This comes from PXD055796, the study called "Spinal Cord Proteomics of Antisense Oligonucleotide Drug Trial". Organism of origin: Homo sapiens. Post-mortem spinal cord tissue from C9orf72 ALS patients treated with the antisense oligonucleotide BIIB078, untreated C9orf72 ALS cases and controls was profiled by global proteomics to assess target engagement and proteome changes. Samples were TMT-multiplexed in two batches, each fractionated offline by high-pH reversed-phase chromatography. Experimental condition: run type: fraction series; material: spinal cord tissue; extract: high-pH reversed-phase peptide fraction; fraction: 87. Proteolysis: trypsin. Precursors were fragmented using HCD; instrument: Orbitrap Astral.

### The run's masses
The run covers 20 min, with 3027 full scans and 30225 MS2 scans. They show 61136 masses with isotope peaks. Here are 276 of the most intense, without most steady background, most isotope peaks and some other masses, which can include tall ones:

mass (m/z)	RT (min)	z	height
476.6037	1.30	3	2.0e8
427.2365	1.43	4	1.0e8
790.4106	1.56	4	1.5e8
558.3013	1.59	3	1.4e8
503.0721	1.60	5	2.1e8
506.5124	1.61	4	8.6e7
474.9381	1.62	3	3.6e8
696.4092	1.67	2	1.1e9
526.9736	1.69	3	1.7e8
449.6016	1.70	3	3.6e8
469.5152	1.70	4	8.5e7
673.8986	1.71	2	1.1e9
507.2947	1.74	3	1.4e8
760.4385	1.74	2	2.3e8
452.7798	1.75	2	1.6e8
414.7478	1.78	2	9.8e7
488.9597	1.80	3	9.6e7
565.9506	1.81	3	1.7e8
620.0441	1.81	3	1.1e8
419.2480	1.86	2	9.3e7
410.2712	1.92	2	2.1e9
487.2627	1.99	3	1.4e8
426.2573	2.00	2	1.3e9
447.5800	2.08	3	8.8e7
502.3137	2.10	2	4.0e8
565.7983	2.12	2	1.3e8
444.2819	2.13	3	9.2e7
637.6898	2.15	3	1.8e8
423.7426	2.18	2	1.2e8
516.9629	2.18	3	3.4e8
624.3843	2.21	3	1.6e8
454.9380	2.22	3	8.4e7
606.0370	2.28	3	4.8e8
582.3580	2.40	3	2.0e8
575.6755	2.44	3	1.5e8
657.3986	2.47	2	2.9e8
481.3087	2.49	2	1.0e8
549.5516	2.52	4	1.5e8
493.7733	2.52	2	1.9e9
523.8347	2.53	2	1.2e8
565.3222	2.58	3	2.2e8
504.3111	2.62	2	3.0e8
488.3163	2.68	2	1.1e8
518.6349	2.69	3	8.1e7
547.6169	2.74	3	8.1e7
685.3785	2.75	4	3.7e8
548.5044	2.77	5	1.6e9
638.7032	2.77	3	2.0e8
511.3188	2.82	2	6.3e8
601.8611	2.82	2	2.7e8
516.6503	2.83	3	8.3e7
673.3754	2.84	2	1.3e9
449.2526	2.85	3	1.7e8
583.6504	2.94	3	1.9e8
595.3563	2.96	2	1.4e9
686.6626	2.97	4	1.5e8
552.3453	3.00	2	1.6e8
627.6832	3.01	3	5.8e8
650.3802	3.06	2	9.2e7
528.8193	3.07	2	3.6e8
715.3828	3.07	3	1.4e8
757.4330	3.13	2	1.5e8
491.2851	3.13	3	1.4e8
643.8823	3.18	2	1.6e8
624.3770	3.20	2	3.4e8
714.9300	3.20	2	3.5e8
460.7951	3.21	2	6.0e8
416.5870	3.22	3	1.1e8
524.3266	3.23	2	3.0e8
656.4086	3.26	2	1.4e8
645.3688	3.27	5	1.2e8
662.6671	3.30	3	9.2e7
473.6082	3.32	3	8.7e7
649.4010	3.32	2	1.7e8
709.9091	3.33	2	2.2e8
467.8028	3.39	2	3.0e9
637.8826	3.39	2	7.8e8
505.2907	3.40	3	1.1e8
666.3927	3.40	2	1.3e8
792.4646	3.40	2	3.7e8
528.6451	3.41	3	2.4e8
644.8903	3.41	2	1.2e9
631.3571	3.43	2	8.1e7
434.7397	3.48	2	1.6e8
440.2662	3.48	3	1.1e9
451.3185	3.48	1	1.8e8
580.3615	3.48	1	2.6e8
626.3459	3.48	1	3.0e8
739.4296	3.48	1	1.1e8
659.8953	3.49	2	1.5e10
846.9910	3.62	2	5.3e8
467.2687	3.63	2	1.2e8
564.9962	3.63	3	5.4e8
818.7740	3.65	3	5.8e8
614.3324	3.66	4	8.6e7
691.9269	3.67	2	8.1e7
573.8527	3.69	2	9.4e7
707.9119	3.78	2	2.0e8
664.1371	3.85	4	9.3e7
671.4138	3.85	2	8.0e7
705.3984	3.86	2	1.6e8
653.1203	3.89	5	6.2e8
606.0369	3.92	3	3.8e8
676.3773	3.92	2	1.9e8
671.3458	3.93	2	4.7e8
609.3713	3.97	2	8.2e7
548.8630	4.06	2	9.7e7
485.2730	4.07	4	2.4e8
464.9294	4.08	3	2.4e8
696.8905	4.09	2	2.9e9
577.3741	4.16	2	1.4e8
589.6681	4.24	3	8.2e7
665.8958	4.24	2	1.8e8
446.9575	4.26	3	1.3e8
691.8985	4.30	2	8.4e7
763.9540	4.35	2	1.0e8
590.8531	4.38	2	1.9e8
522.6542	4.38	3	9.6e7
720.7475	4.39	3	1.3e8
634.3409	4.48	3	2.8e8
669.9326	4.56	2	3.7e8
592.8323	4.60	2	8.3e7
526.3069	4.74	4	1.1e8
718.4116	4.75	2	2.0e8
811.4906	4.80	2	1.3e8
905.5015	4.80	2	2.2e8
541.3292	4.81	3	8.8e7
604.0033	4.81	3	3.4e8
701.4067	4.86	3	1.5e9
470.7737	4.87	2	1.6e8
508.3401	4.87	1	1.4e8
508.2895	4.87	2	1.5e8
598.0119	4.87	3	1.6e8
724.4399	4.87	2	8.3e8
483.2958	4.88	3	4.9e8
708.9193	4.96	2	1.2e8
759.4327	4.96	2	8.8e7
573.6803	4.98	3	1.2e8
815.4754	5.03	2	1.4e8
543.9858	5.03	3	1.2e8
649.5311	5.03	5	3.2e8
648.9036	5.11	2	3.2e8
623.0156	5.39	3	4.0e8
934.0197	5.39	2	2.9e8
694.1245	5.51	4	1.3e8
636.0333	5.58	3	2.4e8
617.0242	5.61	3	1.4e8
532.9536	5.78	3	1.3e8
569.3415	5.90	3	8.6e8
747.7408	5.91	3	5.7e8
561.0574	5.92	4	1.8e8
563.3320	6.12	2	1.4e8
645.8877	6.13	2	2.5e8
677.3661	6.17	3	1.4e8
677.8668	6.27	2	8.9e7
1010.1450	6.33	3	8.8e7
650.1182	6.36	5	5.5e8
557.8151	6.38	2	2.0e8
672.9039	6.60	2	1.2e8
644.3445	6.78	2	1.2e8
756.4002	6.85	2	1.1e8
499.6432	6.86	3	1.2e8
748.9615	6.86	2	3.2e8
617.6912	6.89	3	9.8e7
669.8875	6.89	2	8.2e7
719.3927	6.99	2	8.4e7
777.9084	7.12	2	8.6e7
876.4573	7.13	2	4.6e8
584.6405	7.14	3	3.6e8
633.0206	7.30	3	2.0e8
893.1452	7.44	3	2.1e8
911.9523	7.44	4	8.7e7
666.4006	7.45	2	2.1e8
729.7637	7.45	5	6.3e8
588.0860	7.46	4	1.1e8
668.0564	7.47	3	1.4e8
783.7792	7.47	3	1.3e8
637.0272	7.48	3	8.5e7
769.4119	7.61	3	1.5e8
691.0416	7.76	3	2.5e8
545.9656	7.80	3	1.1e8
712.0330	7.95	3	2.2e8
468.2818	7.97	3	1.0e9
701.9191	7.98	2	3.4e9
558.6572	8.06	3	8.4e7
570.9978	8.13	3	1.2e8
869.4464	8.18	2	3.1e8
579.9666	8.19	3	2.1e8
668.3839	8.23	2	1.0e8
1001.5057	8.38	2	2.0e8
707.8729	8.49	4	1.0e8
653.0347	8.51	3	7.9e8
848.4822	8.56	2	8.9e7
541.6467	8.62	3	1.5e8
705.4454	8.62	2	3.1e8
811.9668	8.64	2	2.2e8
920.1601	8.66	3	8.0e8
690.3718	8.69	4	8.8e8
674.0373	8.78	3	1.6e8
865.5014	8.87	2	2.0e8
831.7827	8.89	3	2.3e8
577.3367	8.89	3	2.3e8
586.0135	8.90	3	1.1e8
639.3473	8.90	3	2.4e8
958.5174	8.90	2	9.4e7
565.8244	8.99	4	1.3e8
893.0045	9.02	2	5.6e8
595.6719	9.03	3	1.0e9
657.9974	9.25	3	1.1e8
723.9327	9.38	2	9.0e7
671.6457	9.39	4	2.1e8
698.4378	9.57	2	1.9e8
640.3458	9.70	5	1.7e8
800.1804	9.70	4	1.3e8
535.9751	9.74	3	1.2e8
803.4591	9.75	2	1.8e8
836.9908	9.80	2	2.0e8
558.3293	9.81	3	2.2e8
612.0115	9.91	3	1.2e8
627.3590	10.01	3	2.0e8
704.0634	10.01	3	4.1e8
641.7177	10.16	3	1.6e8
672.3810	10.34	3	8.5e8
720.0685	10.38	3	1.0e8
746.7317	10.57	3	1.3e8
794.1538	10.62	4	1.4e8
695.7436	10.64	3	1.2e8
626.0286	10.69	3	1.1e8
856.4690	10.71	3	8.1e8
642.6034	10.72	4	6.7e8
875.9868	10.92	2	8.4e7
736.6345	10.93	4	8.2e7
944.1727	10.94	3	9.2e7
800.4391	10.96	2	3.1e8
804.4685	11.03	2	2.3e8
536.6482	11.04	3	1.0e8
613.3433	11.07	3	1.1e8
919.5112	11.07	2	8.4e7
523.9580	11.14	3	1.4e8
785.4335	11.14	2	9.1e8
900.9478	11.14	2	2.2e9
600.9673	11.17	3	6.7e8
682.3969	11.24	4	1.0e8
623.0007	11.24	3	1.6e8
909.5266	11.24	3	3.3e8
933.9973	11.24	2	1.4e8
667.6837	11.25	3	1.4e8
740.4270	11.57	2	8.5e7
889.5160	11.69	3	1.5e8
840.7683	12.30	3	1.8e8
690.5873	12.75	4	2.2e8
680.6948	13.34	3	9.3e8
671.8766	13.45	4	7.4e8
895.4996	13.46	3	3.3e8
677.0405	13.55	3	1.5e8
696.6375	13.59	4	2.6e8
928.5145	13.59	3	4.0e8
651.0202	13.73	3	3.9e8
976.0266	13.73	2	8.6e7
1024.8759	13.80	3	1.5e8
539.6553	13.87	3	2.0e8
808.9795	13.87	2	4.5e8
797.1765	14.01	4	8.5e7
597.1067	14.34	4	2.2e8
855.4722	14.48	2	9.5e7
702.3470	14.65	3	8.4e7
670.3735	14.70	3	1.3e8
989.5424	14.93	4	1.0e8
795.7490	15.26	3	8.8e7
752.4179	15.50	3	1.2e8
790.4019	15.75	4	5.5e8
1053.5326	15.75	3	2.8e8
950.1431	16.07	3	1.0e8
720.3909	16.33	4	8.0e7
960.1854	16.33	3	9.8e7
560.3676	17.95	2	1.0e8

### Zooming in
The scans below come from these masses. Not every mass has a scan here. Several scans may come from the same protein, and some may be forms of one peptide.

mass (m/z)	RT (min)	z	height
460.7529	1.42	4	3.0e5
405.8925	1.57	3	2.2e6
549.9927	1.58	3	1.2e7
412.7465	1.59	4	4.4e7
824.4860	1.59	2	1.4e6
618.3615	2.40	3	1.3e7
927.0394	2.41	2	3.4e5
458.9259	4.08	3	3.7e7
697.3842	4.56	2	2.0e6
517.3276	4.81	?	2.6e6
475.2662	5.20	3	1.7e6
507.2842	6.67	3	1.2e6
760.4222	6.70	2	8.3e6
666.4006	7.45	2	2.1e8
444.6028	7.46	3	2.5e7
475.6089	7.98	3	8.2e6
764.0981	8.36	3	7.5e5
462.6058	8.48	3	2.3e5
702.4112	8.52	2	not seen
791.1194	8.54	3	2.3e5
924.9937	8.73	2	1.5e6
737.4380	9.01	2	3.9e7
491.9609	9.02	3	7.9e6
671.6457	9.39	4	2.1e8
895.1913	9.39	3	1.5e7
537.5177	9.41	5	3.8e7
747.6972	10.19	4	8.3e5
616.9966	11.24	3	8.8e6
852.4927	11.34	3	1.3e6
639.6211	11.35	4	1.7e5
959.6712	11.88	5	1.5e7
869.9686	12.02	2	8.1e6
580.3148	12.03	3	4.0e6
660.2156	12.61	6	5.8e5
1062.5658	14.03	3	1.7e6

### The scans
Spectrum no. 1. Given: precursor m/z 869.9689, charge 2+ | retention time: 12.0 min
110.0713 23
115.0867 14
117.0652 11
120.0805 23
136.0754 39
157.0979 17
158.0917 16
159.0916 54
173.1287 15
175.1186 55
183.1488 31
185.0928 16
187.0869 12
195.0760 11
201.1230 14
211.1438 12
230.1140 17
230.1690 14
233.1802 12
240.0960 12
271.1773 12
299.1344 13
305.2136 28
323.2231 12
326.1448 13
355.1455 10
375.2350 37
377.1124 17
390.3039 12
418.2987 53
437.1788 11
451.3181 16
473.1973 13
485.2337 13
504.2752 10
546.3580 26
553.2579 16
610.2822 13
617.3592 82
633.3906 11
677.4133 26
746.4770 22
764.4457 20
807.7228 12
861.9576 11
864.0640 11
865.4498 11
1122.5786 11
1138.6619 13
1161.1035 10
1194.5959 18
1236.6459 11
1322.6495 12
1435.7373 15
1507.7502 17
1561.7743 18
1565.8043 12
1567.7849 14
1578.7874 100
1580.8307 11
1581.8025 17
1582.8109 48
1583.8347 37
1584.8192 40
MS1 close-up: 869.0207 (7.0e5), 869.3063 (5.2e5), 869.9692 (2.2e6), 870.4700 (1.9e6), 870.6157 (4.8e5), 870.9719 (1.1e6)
Peptide: (tmtpro)-LQSLTC(cam)DLESLR
Estimated probability: 99%
Protein: Glial fibrillary acidic protein (GFAP, P14136)
Peak labels: y5 at 617.3592, y1 at 175.1186, b1 at 418.2987, y3 at 375.2350, intact tag at 305.2136, b2 at 546.3580, b4 at 746.4770, internal TC(cam)D at 377.1124, y1-17 at 158.0917, a1 at 390.3039, y2-17 at 271.1773, b3 at 633.3906, b7 at 1122.5786, y4 at 504.2752

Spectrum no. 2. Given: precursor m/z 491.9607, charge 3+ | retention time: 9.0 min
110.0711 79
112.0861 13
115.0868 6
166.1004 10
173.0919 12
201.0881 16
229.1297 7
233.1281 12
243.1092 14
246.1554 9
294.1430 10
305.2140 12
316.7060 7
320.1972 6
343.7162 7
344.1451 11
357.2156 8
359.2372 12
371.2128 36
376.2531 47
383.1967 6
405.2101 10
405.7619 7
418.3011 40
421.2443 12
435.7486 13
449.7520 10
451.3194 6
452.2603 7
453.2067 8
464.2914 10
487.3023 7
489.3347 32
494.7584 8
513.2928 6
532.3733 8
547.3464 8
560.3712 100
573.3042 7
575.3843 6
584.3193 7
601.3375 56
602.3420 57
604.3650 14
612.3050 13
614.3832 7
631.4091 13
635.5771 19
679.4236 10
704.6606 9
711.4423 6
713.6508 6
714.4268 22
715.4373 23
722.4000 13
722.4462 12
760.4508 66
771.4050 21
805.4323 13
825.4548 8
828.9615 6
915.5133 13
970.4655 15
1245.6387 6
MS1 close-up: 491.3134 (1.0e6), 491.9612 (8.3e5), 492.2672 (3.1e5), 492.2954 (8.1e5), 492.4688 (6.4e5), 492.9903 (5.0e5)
Peptide: (tmtpro)-ALAAELNQLRA
Estimated probability: 99%
Protein: Glial fibrillary acidic protein (GFAP, P14136)
Peak labels: b3 at 560.3712, b5 at 760.4508, y5 at 601.3375, b1 at 376.2531, b2 at 489.3347, y6 at 714.4268, b4 at 631.4091, imm(R-17) at 112.0861, y3 at 359.2372, intact tag at 305.2140, y2 at 246.1554, a3 at 532.3733, y7-18 at 825.4548, y4 at 487.3023, y5-17 at 584.3193, y2-17 at 229.1297

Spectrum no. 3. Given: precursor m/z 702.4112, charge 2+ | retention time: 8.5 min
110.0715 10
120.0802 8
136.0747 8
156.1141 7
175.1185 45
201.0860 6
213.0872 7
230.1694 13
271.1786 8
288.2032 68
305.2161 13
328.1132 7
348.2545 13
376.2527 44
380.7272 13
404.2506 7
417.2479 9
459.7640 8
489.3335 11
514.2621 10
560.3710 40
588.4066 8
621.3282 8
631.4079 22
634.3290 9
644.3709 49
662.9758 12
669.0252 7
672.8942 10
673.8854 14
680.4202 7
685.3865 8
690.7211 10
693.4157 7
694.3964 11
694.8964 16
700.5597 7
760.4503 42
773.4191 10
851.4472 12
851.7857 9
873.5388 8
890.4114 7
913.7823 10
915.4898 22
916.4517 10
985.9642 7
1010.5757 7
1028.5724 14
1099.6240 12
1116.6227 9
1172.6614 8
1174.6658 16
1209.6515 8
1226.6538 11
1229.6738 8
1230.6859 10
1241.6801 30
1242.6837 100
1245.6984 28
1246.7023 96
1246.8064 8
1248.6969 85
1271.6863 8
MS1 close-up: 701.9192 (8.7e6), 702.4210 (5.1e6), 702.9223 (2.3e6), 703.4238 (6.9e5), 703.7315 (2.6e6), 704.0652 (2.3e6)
Relative to scan 2, this peptide measures about 70.05 Da lighter. The peaks in common include scan 2's b1, b2, b3, b4 and b5. Shifted by that mass: scan 2's y4 to 417.2479 (y3 here), y6 to 644.3709 (y5 here).
Peptide: (tmtpro)-ALAAELNQ(deam)LR
Estimated probability: 98%
Protein: Glial fibrillary acidic protein (GFAP, P14136)
Peak labels: y2 at 288.2032, y5 at 644.3709, y1 at 175.1185, b1 at 376.2527, b5 at 760.4503, b3 at 560.3710, y8 at 915.4898, b4 at 631.4079, y9 at 1028.5724, intact tag at 305.2161, a1 at 348.2545, b2 at 489.3335, y6 at 773.4191, y4-17 at 514.2621, b8 at 1116.6227, y3 at 417.2479, y2-17 at 271.1786, b6 at 873.5388, y9-18 at 1010.5757, prec-18^2+ at 693.4157

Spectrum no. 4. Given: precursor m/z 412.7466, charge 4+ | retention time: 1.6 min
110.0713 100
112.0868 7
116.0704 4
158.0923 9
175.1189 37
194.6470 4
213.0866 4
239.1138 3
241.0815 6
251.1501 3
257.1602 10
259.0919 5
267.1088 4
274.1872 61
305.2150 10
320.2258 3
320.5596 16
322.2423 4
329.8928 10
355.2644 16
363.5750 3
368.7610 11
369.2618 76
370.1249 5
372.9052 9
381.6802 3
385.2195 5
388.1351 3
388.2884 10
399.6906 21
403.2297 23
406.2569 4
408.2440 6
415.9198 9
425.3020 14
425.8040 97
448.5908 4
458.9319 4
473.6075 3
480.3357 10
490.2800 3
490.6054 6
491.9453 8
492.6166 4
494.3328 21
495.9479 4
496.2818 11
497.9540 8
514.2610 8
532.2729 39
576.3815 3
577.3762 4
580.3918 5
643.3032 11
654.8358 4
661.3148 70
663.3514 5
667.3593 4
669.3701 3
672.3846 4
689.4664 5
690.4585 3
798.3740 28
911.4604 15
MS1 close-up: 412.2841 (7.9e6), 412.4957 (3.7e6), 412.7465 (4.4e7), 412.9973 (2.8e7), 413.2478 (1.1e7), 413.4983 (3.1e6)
Peptide: (tmtpro)-K(tmtpro)IHEEEVR
Estimated probability: 99%
Protein: Glial fibrillary acidic protein (GFAP, P14136)
Peak labels: imm(H) at 110.0713, b2^2+ at 425.8040, b1^2+ at 369.2618, y5 at 661.3148, y2 at 274.1872, y4 at 532.2729, y1 at 175.1189, y6 at 798.3740, y3 at 403.2297, b3^2+ at 494.3328, y6^2+ at 399.6906, y7 at 911.4604, y5-18 at 643.3032, intact tag at 305.2150, b3^3+ at 329.8928, y2-17 at 257.1602, y1-17 at 158.0923, b4^3+ at 372.9052, b5^3+ at 415.9198, y4-18 at 514.2610, imm(R-17) at 112.0868, prec-18^4+ at 408.2440, internal EE-18 at 241.0815, internal EE at 259.0919, y3-18 at 385.2195, internal EEE-18 at 370.1249, b6^3+ at 458.9319, internal HE at 267.1088, internal EEE at 388.1351, internal IH at 251.1501, internal HE-28 at 239.1138

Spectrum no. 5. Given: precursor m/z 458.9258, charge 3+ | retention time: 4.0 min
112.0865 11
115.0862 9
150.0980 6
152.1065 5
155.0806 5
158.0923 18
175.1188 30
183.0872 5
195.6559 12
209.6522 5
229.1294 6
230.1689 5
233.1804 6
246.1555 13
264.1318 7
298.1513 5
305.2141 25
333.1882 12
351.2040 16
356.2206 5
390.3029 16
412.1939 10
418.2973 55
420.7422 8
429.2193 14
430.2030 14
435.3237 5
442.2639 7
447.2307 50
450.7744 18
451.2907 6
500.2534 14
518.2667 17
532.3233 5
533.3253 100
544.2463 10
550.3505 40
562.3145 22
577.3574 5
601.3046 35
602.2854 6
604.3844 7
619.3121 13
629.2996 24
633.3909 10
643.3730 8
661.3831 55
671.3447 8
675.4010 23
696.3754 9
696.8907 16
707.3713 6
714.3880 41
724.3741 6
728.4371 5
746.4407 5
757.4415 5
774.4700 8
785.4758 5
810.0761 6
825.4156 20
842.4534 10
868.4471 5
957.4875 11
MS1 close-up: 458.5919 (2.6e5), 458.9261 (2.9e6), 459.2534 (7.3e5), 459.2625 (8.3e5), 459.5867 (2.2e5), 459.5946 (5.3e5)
Peptide: (tmtpro)-LDQLT(-h2o)ANSAR
Estimated probability: 85%
Protein: Glial fibrillary acidic protein (GFAP, P14136)
Peak labels: b2 at 533.3253, b3 at 661.3831, b1 at 418.2973, y4 at 447.2307, y7 at 714.3880, y6 at 601.3046, y1 at 175.1188, intact tag at 305.2141, y8-17 at 825.4156, y1-17 at 158.0923, y5 at 518.2667, a1 at 390.3029, y4-18 at 429.2193, y4-17 at 430.2030, y5-18 at 500.2534, y2 at 246.1555, y3 at 333.1882, imm(R-17) at 112.0865, y8 at 842.4534, a3 at 633.3909, y7-18 at 696.3754, b3-18 at 643.3730, b4 at 774.4700, y2-17 at 229.1294, internal T(-h2o)A at 155.0806, b4-17 at 757.4415

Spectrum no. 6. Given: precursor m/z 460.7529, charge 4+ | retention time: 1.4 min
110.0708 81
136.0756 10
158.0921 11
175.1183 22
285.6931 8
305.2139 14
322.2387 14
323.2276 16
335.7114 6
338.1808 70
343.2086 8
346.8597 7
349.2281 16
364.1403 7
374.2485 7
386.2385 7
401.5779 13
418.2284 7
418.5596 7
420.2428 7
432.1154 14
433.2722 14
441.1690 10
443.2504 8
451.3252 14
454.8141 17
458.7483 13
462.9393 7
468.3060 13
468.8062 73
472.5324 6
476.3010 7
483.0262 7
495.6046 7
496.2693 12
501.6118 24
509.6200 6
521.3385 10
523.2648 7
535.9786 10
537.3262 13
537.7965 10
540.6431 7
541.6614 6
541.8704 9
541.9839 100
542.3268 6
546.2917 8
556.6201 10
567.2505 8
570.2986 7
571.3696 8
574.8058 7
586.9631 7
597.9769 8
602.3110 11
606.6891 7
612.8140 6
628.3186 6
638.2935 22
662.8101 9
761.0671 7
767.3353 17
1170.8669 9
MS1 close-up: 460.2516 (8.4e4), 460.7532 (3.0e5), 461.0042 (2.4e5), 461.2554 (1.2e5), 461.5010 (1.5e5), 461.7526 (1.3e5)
Peptide: (tmtpro)-QAK(tmtpro)HEANDYR
Estimated probability: 99%
Protein: Glial fibrillary acidic protein (GFAP, P14136)
Peak labels: imm(H) at 110.0708, b3^2+ at 468.8062, y2 at 338.1808, b8^3+ at 501.6118, y1 at 175.1183, y5 at 638.2935, y6 at 767.3353, b1 at 433.2722, intact tag at 305.2139, b5^3+ at 401.5779, y1-17 at 158.0921, imm(Y) at 136.0756, y4 at 567.2505

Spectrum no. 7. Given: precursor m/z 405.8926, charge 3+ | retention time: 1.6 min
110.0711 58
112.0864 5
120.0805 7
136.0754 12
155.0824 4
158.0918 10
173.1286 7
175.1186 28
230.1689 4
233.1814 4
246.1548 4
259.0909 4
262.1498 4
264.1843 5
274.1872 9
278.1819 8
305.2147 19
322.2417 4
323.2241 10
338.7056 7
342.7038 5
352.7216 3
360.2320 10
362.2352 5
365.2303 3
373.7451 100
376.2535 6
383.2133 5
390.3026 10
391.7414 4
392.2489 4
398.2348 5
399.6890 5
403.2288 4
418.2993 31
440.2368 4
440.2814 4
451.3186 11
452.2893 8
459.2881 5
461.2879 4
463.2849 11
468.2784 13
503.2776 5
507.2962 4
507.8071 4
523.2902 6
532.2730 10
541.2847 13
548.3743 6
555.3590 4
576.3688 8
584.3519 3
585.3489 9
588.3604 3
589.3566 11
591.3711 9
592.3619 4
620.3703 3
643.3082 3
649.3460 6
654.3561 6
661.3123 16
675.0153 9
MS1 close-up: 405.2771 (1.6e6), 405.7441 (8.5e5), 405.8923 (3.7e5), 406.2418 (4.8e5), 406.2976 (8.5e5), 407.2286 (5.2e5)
Relative to scan 4, the neutral mass is about 432.30 Da lighter. Recurring here: scan 4's y1, y2, y3, y4, y5 and y6^2+. Shifted by that mass, divided by the ion's charge: scan 4's b3^2+ to 278.1819 (b2^2+ here).
Peptide: (tmtpro)-IHEEEVR
Estimated probability: 98%
Protein: Glial fibrillary acidic protein (GFAP, P14136)
Peak labels: imm(H) at 110.0711, b1 at 418.2993, y1 at 175.1186, intact tag at 305.2147, y5 at 661.3123, y4 at 532.2730, y1-17 at 158.0918, a1 at 390.3026, y2 at 274.1872, b2^2+ at 278.1819, y6^2+ at 399.6890, b3^2+ at 342.7038, imm(R-17) at 112.0864, y3 at 403.2288, b2 at 555.3590, y5-18 at 643.3082

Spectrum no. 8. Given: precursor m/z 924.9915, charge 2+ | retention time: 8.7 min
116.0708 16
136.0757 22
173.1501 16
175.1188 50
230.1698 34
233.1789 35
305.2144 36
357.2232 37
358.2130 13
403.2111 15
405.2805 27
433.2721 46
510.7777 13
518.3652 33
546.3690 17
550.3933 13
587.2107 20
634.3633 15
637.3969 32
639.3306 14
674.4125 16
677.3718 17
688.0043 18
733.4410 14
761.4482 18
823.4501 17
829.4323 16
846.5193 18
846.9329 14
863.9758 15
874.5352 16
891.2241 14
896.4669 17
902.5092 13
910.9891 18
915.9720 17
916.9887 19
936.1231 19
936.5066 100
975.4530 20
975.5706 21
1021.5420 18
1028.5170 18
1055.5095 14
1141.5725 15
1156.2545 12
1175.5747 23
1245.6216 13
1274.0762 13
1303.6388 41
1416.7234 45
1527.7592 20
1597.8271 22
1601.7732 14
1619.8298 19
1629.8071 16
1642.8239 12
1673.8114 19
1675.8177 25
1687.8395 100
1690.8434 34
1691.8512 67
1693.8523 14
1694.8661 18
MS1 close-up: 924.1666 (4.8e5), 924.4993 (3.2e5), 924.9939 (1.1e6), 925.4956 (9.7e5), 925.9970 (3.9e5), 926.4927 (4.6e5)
Peptide: (tmtpro)-QLQSLTC(cam)DLES(-h2o)LR
Estimated probability: 85%
Protein: Glial fibrillary acidic protein (GFAP, P14136)
Peak labels: y1 at 175.1188, b1 at 433.2721, y12 at 1416.7234, y11 at 1303.6388, y3 at 357.2232, intact tag at 305.2144, a2 at 518.3652, a1 at 405.2805, y10 at 1175.5747, b6 at 975.5706, y8 at 975.4530, b4 at 761.4482, prec-18^2+ at 915.9720, b3 at 674.4125, b5 at 874.5352

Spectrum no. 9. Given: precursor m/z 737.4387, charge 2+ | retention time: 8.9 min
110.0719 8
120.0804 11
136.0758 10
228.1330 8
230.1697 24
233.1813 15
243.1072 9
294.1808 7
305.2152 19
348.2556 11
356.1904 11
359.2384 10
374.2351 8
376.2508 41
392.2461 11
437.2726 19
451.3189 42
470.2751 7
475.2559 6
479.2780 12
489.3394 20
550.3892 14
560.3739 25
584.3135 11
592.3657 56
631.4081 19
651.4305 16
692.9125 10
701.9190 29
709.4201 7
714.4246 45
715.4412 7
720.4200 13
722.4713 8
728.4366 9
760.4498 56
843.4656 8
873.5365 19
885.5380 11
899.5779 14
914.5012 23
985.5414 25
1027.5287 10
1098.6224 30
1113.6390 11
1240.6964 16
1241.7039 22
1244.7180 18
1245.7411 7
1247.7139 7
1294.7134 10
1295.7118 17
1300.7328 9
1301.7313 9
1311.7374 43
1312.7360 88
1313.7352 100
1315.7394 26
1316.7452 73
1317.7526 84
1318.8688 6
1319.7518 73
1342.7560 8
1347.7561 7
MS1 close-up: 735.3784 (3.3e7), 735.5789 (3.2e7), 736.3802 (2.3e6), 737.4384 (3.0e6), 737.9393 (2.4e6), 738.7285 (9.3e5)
The same neutral mass as scan 2, in a different charge state and at about the same time. Shared peaks include scan 2's b1, b2, b3, b4, b5, y3 and y6.
Peptide: (tmtpro)-ALAAELNQLRA
Estimated probability: 99%
Protein: Glial fibrillary acidic protein (GFAP, P14136)
Peak labels: b5 at 760.4498, y6 at 714.4246, b1 at 376.2508, y10 at 1098.6224, b3 at 560.3739, y9 at 985.5414, y8 at 914.5012, b2 at 489.3394, b6 at 873.5365, b4 at 631.4081, intact tag at 305.2152, y5-17 at 584.3135, internal LNQ at 356.1904, a1 at 348.2556, b10^2+ at 692.9125, y3 at 359.2384, prec-18^2+ at 728.4366, y7 at 843.4656, y4-17 at 470.2751

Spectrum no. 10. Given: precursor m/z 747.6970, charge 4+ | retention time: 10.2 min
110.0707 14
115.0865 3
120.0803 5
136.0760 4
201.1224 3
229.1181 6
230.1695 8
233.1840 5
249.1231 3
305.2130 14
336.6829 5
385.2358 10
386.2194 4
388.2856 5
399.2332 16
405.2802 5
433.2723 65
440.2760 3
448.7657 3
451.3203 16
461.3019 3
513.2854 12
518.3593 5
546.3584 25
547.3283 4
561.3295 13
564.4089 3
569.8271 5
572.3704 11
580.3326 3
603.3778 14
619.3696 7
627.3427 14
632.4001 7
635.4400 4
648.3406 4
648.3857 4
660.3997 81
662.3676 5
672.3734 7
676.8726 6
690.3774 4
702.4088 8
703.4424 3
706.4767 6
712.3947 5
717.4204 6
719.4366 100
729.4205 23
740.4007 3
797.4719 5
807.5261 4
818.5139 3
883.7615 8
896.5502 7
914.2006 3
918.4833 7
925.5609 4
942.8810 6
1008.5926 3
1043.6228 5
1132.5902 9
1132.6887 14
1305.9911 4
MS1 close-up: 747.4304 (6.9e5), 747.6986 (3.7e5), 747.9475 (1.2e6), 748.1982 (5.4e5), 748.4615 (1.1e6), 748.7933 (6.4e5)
Peptide: (tmtpro)-QQVHVELDVAK(tmtpro)PDLTAALK(tmtpro)
Estimated probability: 99%
Protein: Glial fibrillary acidic protein (GFAP, P14136)
Peak labels: b3 at 660.3997, b1 at 433.2723, b4^2+ at 399.2332, y1 at 451.3203, imm(H) at 110.0707, y8 at 1132.6887, b8^2+ at 627.3427, intact tag at 305.2130, b2 at 561.3295, b6^2+ at 513.2854, a3 at 632.4001, b11^3+ at 619.3696, internal VE at 229.1181, y4 at 706.4767, b9^2+ at 676.8726, a1 at 405.2802, b10^2+ at 712.3947, b7^2+ at 569.8271, y3 at 635.4400, y12^2+ at 925.5609, y5 at 807.5261, b5^2+ at 448.7657, internal VE-28 at 201.1224, y2 at 564.4089, y10^2+ at 818.5139

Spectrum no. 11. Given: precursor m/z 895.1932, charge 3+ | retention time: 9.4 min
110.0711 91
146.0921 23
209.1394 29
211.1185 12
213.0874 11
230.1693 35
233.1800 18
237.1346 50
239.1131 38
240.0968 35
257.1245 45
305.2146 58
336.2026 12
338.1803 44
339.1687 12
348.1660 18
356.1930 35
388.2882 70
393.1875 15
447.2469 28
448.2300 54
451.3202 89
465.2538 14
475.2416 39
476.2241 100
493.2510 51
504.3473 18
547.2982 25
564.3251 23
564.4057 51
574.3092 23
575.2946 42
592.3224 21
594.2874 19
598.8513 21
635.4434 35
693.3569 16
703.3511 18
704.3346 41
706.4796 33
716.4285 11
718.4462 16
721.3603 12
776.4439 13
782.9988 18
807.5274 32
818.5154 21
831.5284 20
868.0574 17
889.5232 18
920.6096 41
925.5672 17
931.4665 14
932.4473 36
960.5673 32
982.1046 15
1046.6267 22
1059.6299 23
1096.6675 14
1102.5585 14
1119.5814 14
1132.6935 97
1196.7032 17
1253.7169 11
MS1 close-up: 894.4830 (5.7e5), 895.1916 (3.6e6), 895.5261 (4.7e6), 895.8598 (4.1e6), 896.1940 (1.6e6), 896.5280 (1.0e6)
Compared with scan 10, this peptide measures about 304.20 Da lighter. The peaks in common include that scan's y1, y2, y3, y4, y5, y8, y10^2+ and y12^2+. Moved by the same mass, divided by the ion's charge: that scan's b2 to 257.1245, b3 to 356.1930, b8^2+ to 475.2416.
Peptide: QQVHVELDVAK(tmtpro)PDLTAALK(tmtpro)
Estimated probability: 99%
Protein: Glial fibrillary acidic protein (GFAP, P14136)
Peak labels: b4-17 at 476.2241, y8 at 1132.6935, imm(H) at 110.0711, y1 at 451.3202, intact tag at 305.2146, y2 at 564.4057, b4 at 493.2510, internal VH at 237.1346, b2 at 257.1245, b3-18 at 338.1803, b5-17 at 575.2946, b6-17 at 704.3346, y6 at 920.6096, b8^2+ at 475.2416, b2-18 at 239.1131, b8-17 at 932.4473, b3 at 356.1930, b2-17 at 240.0968, y3 at 635.4434, y4 at 706.4796, y5 at 807.5274, internal VH-28 at 209.1394, a5 at 564.3251, b5-18 at 574.3092, y14^2+ at 1046.6267, b5 at 592.3224, y10^2+ at 818.5154, b6-18 at 703.3511, prec-17^3+ at 889.5232, internal AK(tmtpro) at 504.3473, y9^2+ at 782.9988, y12^2+ at 925.5672, y11^2+ at 868.0574, internal DVAK(tmtpro) at 718.4462, y13^2+ at 982.1046, b10 at 1119.5814, b8-18 at 931.4665, a4 at 465.2538, b10-17 at 1102.5585, b11^2+ at 776.4439, b3-17 at 339.1687, b6 at 721.3603, internal VHV at 336.2026, internal PD at 213.0874, internal AK(tmtpro)PD at 716.4285

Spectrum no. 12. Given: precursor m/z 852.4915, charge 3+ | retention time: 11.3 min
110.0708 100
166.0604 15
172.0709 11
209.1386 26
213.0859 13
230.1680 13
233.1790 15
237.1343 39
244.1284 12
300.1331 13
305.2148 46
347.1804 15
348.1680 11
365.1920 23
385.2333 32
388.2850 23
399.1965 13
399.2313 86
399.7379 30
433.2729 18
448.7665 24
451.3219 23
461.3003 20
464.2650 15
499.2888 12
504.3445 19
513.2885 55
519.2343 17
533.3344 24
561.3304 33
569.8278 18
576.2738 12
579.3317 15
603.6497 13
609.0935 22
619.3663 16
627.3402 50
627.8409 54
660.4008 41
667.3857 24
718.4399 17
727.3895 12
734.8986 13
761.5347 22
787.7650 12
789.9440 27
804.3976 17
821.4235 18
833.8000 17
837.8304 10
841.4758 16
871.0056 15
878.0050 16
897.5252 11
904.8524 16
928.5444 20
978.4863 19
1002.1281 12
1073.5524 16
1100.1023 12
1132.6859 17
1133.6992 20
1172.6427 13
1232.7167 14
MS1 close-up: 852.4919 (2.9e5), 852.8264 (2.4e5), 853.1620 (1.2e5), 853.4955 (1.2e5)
Relative to scan 10, this peptide measures about 432.31 Da lighter. The peaks in common include that scan's b1, b2, b3, b4^2+, b5^2+, b6^2+, b7^2+ and b8^2+.
Peptide: (tmtpro)-QQVHVELDVAK(tmtpro)PDLTAAL
Estimated probability: 99%
Protein: Glial fibrillary acidic protein (GFAP, P14136)
Peak labels: imm(H) at 110.0708, b4^2+ at 399.2313, b6^2+ at 513.2885, b8^2+ M+1 at 627.8409, b8^2+ at 627.3402, intact tag at 305.2148, b3 at 660.4008, b2 at 561.3304, b5^2+ at 448.7665, a2 at 533.3344, internal QVH at 365.1920, y8 M+1 at 1133.6992, b11^2+ at 928.5444, b7^2+ at 569.8278, b1 at 433.2729, internal DVAK(tmtpro) at 718.4399, y8 at 1132.6859, y14-18^2+ at 871.0056, internal TAA at 244.1284

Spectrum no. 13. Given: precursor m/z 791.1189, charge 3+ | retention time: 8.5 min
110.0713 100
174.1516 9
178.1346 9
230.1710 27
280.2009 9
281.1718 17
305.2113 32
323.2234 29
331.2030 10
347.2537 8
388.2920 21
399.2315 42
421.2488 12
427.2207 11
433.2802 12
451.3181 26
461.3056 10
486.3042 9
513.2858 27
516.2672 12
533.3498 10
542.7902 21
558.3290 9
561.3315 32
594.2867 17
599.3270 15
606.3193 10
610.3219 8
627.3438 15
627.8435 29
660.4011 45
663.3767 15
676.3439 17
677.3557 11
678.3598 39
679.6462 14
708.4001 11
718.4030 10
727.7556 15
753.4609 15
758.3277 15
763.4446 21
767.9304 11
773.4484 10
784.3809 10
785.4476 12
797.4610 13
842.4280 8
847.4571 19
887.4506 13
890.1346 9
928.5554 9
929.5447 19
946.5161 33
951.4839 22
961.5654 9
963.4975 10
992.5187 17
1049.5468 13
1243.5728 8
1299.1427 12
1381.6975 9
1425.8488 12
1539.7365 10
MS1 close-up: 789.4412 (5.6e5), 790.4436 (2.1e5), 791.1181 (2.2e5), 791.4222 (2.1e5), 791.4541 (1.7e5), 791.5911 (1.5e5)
Against scan 12, this peptide measures about 184.12 Da lighter. The peaks in common include scan 12's b1, b2, b3, b4^2+, b6^2+, b8^2+ and b11^2+.
Peptide: (tmtpro)-QQVHVELDVAK(tmtpro)PDLTA
Estimated probability: 80%
Protein: Glial fibrillary acidic protein (GFAP, P14136), if the peptide is right
Peak labels: imm(H) at 110.0713, b3 at 660.4011, b4^2+ at 399.2315, b2 at 561.3315, b6^2+ at 513.2858, b8^2+ at 627.3438, b4 at 797.4610, b1 at 433.2802, prec-17^3+ at 785.4476, y5 at 516.2672, internal PDLT at 427.2207, b11^2+ at 928.5554

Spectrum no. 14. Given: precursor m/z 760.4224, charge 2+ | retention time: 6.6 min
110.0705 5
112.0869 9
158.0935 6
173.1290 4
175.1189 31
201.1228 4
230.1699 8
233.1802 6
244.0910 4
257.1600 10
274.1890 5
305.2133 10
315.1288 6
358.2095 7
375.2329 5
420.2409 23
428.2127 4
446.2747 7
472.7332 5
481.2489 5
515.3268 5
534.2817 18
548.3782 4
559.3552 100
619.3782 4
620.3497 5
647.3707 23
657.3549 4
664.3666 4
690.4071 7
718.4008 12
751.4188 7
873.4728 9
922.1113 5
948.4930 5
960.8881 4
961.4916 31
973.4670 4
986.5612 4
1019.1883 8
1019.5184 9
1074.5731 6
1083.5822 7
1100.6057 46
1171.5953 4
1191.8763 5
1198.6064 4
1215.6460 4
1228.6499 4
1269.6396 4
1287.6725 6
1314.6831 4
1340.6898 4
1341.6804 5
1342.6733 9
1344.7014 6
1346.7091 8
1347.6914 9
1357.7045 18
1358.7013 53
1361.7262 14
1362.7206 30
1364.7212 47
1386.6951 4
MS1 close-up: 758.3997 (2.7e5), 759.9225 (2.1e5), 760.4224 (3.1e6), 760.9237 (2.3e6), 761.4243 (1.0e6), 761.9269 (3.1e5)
Peptide: (tmtpro)-DNLAQDLATVR
Estimated probability: 99%
Protein: Glial fibrillary acidic protein (GFAP, P14136)
Peak labels: y5 at 559.3552, y10 at 1100.6057, b6 at 961.4916, y1 at 175.1189, b3 at 647.3707, b1 at 420.2409, b2 at 534.2817, b4 at 718.4008, y2-17 at 257.1600, intact tag at 305.2133, y8 at 873.4728, imm(R-17) at 112.0869, y4 at 446.2747, prec-18^2+ at 751.4188, y3-17 at 358.2095, a4 at 690.4071, y10-17 at 1083.5822, b7 at 1074.5731, y1-17 at 158.0935, internal AQD at 315.1288, y2 at 274.1890, y3 at 375.2329, internal TV-28 at 173.1290, internal QD at 244.0910, internal TV at 201.1228, y6-17 at 657.3549, a3 at 619.3782, internal LAQD at 428.2127, b9-18 at 1228.6499, y9 at 986.5612

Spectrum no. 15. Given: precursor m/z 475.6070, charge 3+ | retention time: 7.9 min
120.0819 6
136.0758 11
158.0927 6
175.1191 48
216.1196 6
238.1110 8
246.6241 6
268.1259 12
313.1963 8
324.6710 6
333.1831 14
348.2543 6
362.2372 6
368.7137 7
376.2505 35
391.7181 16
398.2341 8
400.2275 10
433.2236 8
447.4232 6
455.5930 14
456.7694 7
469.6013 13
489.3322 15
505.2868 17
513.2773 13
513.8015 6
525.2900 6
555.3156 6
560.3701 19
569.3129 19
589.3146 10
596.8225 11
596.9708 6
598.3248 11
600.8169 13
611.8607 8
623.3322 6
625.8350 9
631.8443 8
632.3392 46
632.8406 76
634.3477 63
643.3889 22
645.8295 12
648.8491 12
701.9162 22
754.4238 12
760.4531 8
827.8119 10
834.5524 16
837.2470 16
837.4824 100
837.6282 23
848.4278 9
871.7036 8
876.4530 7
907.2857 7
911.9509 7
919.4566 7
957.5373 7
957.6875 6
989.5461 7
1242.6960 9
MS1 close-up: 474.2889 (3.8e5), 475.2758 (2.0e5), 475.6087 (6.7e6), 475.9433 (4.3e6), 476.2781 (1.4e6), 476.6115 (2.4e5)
Compared with scan 3, the neutral mass is about 20.99 Da heavier. The peaks in common include scan 3's b1, b2, b3 and y1.
Peptide: (tmtpro)-ALAAELNQLR plus a sodium ion in place of a proton (+21.982 Da), site not determined
Estimated probability: 90%
Protein: Glial fibrillary acidic protein (GFAP, P14136)
Peak labels: y1 at 175.1191, b1 at 376.2505, y5 at 643.3889, b3 at 560.3701, b2 at 489.3322, prec-18^3+ at 469.6013, y4-17 at 513.2773, y7-17 at 848.4278, y7^2+ at 433.2236, y8-17 at 919.4566, a1 at 348.2543, y9^2+ at 525.2900, y1-17 at 158.0927

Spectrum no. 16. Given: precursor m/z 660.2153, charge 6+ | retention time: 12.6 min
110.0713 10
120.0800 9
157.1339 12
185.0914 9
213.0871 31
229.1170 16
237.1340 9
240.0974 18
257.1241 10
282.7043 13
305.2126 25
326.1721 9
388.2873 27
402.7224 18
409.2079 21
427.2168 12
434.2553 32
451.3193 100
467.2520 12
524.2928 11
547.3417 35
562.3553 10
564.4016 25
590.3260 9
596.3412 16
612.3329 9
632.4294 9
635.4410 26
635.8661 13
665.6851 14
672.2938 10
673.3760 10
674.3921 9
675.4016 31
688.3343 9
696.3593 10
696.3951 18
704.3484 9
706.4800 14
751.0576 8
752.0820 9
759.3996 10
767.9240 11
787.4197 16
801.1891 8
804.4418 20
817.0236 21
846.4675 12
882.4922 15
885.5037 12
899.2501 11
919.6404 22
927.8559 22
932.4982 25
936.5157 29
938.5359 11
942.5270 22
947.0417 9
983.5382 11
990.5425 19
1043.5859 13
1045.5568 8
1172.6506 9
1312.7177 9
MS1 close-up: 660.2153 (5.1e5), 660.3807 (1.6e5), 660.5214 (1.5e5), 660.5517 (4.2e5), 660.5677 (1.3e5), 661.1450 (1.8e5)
Relative to scan 10, this peptide measures about 968.49 Da heavier. Shared peaks include that scan's y1, y2, y3 and y4.
Peptide: (tmtpro)-ELQEQLAR(cit)QQVHVELDVAK(tmtpro)PDLTAALK(tmtpro)
Estimated probability: 70%
Other candidates: (tmtpro)-ELQEQLARQ(deam)QVHVELDVAK(tmtpro)PDLTAALK(tmtpro) (prob. 10%); (tmtpro)-ELQEQLARQQ(deam)VHVELDVAK(tmtpro)PDLTAALK(tmtpro) (prob. 10%)
The site of the modification is ambiguous.
Protein: Glial fibrillary acidic protein (GFAP, P14136)
Peak labels, assuming the first: y1 at 451.3193, b2 at 547.3417, b1 at 434.2553, b3 at 675.4016, y3 at 635.4410, b5 at 932.4982, intact tag at 305.2126, y2 at 564.4016, b4 at 804.4418, b4-17 at 787.4197, y4 at 706.4800, y2^2+ at 282.7043, internal PDLT at 427.2168, imm(H) at 110.0713, internal PDL at 326.1721, b15-17^2+ at 1045.5568

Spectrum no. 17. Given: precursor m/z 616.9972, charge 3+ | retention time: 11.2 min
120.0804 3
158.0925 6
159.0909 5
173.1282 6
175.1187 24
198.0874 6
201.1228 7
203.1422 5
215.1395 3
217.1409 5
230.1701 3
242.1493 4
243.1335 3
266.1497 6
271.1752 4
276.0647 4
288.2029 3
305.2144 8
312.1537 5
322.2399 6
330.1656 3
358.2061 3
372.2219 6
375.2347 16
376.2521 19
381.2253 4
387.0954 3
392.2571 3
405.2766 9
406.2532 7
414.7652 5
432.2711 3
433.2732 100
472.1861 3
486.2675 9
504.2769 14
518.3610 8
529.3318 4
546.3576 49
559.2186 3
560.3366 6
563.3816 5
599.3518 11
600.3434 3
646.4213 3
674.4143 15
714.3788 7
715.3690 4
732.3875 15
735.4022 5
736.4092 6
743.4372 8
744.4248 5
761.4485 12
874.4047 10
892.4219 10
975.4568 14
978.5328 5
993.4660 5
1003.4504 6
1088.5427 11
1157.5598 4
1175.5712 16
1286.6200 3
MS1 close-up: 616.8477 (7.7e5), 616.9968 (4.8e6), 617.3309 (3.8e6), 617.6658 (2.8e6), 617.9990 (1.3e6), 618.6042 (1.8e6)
Peptide: none found

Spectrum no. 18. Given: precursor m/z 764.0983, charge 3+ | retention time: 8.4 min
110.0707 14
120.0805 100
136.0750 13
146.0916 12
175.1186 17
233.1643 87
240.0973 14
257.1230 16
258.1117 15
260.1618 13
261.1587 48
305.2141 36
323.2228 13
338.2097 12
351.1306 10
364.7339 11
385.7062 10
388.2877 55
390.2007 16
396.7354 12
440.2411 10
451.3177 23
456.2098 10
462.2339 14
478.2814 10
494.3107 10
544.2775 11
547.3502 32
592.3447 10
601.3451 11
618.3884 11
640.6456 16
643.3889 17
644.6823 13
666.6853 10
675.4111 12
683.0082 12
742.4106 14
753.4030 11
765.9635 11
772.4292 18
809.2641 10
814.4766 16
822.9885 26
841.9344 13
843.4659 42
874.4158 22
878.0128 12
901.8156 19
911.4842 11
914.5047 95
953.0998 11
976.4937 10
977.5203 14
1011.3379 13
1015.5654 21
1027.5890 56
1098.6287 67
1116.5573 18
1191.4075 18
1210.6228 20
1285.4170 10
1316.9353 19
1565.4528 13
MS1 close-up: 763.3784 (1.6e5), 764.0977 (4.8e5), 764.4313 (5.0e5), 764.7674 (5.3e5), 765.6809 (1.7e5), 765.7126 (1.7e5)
Peptide: FLEQQNK(tmtpro)ALAAELNQLR
Estimated probability: 99%
Protein: Glial fibrillary acidic protein (GFAP, P14136)
Peak labels: imm(F) at 120.0805, y8 at 914.5047, a2 at 233.1643, y10 at 1098.6287, y9 at 1027.5890, b2 at 261.1587, y7 at 843.4659, intact tag at 305.2141, internal NK(tmtpro) at 547.3502, y12^2+ at 822.9885, y15^2+ at 1015.5654, y6 at 772.4292, y1 at 175.1186, y5 at 643.3889, y12-17^2+ at 814.4766, internal QQ at 257.1230, b3 at 390.2007, y13-18^2+ at 878.0128, internal QNK(tmtpro) at 675.4111, y11^2+ at 765.9635, internal NK(tmtpro)A at 618.3884

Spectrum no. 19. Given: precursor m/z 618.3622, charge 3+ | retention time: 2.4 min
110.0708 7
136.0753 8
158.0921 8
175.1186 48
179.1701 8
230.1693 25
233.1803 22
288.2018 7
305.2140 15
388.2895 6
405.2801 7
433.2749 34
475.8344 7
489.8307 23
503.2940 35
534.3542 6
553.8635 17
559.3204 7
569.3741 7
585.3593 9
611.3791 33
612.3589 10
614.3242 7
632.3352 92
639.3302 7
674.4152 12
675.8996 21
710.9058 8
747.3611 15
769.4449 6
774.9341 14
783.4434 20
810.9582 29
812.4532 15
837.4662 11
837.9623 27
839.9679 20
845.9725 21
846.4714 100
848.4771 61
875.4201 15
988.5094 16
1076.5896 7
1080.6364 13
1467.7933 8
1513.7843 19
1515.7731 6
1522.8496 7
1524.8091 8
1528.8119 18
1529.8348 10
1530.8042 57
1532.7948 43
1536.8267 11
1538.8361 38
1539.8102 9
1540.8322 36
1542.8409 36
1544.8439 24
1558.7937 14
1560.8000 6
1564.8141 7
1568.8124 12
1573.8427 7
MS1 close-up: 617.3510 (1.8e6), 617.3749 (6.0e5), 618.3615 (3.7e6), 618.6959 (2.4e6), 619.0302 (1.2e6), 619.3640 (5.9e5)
Peptide: (tmtpro)-QK(tmtpro)LQDETNLR
Estimated probability: 99%
Protein: Glial fibrillary acidic protein (GFAP, P14136)
Peak labels: y5 at 632.3352, y1 at 175.1186, y4 at 503.2940, b1 at 433.2749, b5^2+ at 611.3791, b3^2+ at 489.8307, b6^2+ at 675.8996, b8^2+ at 783.4434, b4^2+ at 553.8635, y8 at 988.5094, y7 at 875.4201, y6 at 747.3611, intact tag at 305.2140, b8-17^2+ at 774.9341, prec-18^3+ at 612.3589, y1-17 at 158.0921, y9^2+ at 710.9058, a1 at 405.2801, y5-18 at 614.3242, y2 at 288.2018

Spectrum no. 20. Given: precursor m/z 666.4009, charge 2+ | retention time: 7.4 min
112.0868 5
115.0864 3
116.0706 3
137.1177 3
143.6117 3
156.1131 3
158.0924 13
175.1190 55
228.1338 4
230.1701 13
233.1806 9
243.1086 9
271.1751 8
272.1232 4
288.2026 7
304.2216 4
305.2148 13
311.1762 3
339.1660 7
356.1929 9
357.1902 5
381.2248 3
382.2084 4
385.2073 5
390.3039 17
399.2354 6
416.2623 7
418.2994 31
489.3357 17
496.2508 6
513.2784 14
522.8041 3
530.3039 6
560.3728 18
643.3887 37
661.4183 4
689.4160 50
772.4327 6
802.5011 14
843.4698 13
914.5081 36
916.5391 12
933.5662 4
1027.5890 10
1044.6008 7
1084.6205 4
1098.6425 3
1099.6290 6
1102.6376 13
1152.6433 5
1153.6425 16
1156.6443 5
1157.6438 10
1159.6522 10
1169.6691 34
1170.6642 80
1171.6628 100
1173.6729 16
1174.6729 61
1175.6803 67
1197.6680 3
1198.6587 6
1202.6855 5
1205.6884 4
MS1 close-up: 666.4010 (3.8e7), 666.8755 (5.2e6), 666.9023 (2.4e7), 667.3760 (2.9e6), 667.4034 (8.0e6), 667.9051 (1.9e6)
Relative to scan 9, this peptide measures about 142.08 Da lighter. Shifted by that mass: that scan's b3 to 418.2994 (b1 here), b4 to 489.3357 (b2 here), y8 to 772.4327 (y6 here), y9 to 843.4698 (y7 here).
Peptide: (tmtpro)-LAAELNQLR
Estimated probability: 99%
Protein: Glial fibrillary acidic protein (GFAP, P14136)
Peak labels: y1 at 175.1190, b4 at 689.4160, y5 at 643.3887, y8 at 914.5081, b1 at 418.2994, b3 at 560.3728, b2 at 489.3357, a1 at 390.3039, b5 at 802.5011, y4-17 at 513.2784, y1-17 at 158.0924, y7 at 843.4698, intact tag at 305.2148, b6 at 916.5391, internal LNQ at 356.1929, internal NQ at 243.1086, y2-17 at 271.1751, b7 at 1044.6008, y2 at 288.2026, y3 at 416.2623, y3-17 at 399.2354, y4 at 530.3039, y6 at 772.4327, imm(R-17) at 112.0868, internal AAEL at 385.2073, internal LN at 228.1338, a4 at 661.4183, internal AAE at 272.1232

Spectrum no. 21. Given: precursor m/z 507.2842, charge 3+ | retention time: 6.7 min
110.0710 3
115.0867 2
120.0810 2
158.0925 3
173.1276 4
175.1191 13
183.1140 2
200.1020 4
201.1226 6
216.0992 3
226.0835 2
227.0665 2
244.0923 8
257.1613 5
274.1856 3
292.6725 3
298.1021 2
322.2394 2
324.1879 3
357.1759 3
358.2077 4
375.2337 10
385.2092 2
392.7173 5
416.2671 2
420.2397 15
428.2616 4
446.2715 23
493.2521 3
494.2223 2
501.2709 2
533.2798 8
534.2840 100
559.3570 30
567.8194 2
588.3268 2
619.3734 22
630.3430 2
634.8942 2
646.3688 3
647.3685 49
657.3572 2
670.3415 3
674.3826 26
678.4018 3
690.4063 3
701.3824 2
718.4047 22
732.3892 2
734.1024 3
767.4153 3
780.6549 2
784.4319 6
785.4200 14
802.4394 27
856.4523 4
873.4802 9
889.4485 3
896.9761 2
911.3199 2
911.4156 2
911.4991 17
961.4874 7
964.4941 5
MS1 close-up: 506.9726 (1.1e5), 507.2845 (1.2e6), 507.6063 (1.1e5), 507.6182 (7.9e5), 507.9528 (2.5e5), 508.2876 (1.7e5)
Same neutral mass as scan 14, in a different charge state and at about the same time. Recurring here: scan 14's b4, b6, y1, y2, y3, y4, y5 and y8.
Peptide: (tmtpro)-DNLAQDLATVR
Estimated probability: 99%
Protein: Glial fibrillary acidic protein (GFAP, P14136)
Peak labels: b2 at 534.2840, b3 at 647.3685, y5 at 559.3570, y7 at 802.4394, y6 at 674.3826, y4 at 446.2715, a3 at 619.3734, b4 at 718.4047, b1 at 420.2397, y7-17 at 785.4200, y1 at 175.1191, y3 at 375.2337, y8 at 873.4802, internal QD at 244.0923, b6 at 961.4874, internal TV at 201.1226, y7-18 at 784.4319, y2-17 at 257.1613, y7-18^2+ at 392.7173, y4-18 at 428.2616, y8-17 at 856.4523, internal TV-28 at 173.1276, internal AQ at 200.1020, y3-17 at 358.2077, internal QDL at 357.1759, y1-17 at 158.0925, a4 at 690.4063, y2 at 274.1856, internal QD-28 at 216.0992, y6-17 at 657.3572, internal TV-18 at 183.1140, b4-17 at 701.3824, b3-17 at 630.3430

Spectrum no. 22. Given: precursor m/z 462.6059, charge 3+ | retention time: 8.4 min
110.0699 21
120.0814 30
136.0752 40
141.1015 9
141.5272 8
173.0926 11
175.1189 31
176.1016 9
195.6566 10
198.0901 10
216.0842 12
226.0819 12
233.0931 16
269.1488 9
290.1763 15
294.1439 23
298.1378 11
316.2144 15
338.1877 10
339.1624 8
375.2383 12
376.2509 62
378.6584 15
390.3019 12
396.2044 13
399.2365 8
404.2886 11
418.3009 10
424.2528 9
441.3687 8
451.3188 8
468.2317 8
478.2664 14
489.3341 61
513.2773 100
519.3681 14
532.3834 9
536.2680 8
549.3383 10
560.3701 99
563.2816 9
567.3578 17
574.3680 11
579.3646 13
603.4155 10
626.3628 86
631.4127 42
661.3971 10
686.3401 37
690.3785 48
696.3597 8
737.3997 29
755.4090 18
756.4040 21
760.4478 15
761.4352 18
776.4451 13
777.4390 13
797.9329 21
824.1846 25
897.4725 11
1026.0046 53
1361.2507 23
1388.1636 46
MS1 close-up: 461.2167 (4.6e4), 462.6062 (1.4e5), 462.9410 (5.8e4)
Compared with scan 3, this peptide measures about 18.01 Da lighter. The peaks in common include scan 3's b1, b2, b3, b4, b5 and y1. Moved by the same mass: scan 3's y5 to 626.3628, y6 to 755.4090, y8 to 897.4725.
Peptide: (tmtpro)-ALAAELN(-nh3)QLR
Estimated probability: 50%
Other candidates: (tmtpro)-ALAAELNQ(-nh3)LR (prob. 20%)
The site of the modification is ambiguous.
Protein: Glial fibrillary acidic protein (GFAP, P14136), if the peptide is right
Peak labels, assuming the first: y4 at 513.2773, b3 at 560.3701, y5 at 626.3628, b1 at 376.2509, b2 at 489.3341, b4 at 631.4127, y1 at 175.1189, y6-18 at 737.3997, y6 at 755.4090, b5 at 760.4478, internal N(-nh3)Q at 226.0819, y8 at 897.4725, a4 at 603.4155, a3 at 532.3834, y3-17 at 399.2365

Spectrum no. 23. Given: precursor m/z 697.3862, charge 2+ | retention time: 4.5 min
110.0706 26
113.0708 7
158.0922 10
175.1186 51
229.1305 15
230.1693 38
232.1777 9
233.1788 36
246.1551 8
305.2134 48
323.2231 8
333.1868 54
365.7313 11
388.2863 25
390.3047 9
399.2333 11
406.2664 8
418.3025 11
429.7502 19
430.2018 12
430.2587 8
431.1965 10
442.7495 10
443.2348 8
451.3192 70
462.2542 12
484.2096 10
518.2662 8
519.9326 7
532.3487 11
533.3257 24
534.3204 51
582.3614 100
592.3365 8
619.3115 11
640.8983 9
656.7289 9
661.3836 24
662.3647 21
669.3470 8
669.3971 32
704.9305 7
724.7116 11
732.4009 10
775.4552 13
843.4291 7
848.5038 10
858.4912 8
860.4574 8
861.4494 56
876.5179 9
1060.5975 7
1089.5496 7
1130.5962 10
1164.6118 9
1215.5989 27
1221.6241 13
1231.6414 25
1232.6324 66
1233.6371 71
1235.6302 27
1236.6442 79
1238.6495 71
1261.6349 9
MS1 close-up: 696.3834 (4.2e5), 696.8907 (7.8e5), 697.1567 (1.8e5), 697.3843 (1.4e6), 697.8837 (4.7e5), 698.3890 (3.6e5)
Compared with scan 5, the neutral mass is about 19.00 Da heavier. The peaks in common include scan 5's b1, b2, y1, y2, y3 and y5. Shifted by that mass: scan 5's y8 to 861.4494.
Peptide: (tmtpro)-LDQ(deam)LTANSAR
Estimated probability: 85%
Protein: Glial fibrillary acidic protein (GFAP, P14136)
Peak labels: y8 at 861.4494, y3 at 333.1868, y1 at 175.1186, intact tag at 305.2134, b2 at 533.3257, b3 at 662.3647, y2-17 at 229.1305, b4 at 775.4552, y4-17 at 430.2018, y6 at 619.3115, b1 at 418.3025, y7 at 732.4009, y1-17 at 158.0922, b8-18 at 1130.5962, a1 at 390.3047, y2 at 246.1551, y5 at 518.2662, b5-18 at 858.4912, y8-18 at 843.4291

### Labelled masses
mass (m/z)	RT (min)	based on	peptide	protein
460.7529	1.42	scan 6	(tmtpro)-QAK(tmtpro)HEANDYR	GFAP
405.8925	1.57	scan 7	(tmtpro)-IHEEEVR	GFAP
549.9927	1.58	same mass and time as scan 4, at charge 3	(tmtpro)-K(tmtpro)IHEEEVR	GFAP
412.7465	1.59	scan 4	(tmtpro)-K(tmtpro)IHEEEVR	GFAP
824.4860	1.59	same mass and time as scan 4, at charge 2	(tmtpro)-K(tmtpro)IHEEEVR	GFAP
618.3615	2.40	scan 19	(tmtpro)-QK(tmtpro)LQDETNLR	GFAP
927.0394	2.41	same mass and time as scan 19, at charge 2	(tmtpro)-QK(tmtpro)LQDETNLR	GFAP
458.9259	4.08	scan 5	(tmtpro)-LDQLT(-h2o)ANSAR	GFAP
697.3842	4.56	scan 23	(tmtpro)-LDQ(deam)LTANSAR	GFAP
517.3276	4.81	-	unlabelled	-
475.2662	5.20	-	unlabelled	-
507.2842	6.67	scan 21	(tmtpro)-DNLAQDLATVR	GFAP
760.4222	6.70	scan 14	(tmtpro)-DNLAQDLATVR	GFAP
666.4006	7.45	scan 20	(tmtpro)-LAAELNQLR	GFAP
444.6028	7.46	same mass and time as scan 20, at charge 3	(tmtpro)-LAAELNQLR	GFAP
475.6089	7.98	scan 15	(tmtpro)-ALAAELNQLR and a sodium ion in place of a proton (+21.982 Da), position not fixed by the fragments	GFAP
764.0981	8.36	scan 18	FLEQQNK(tmtpro)ALAAELNQLR	GFAP
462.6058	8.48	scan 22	(tmtpro)-ALAAELN(-nh3)QLR (uncertain)	GFAP, if the peptide is right
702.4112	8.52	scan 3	(tmtpro)-ALAAELNQ(deam)LR	GFAP
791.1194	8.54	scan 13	(tmtpro)-QQVHVELDVAK(tmtpro)PDLTA (uncertain)	GFAP, if the peptide is right
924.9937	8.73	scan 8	(tmtpro)-QLQSLTC(cam)DLES(-h2o)LR	GFAP
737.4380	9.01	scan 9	(tmtpro)-ALAAELNQLRA	GFAP
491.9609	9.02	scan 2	(tmtpro)-ALAAELNQLRA	GFAP
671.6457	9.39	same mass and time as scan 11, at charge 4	QQVHVELDVAK(tmtpro)PDLTAALK(tmtpro)	GFAP
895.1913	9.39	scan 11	QQVHVELDVAK(tmtpro)PDLTAALK(tmtpro)	GFAP
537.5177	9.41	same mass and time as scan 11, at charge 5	QQVHVELDVAK(tmtpro)PDLTAALK(tmtpro)	GFAP
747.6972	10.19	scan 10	(tmtpro)-QQVHVELDVAK(tmtpro)PDLTAALK(tmtpro)	GFAP
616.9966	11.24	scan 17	unlabelled	-
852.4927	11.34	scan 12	(tmtpro)-QQVHVELDVAK(tmtpro)PDLTAAL	GFAP
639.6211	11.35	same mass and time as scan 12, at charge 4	(tmtpro)-QQVHVELDVAK(tmtpro)PDLTAAL	GFAP
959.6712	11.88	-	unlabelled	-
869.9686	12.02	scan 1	(tmtpro)-LQSLTC(cam)DLESLR	GFAP
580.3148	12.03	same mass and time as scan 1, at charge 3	(tmtpro)-LQSLTC(cam)DLESLR	GFAP
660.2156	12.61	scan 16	(tmtpro)-ELQEQLAR(cit)QQVHVELDVAK(tmtpro)PDLTAALK(tmtpro) (site uncertain)	GFAP
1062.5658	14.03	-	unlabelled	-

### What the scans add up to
- Scans 1, 2, 3, 4, 5, 6, 7, 8, 9, 10, 11, 12, 14, 15, 16, 18, 19, 20, 21 and 23: 15 peptides of Glial fibrillary acidic protein (GFAP, P14136). These scans cover residues 89-106, 127-136, 142-162, 202-236, 277-286 and 288-300 of its 432 residues. Scans 13 and 22 may belong here too.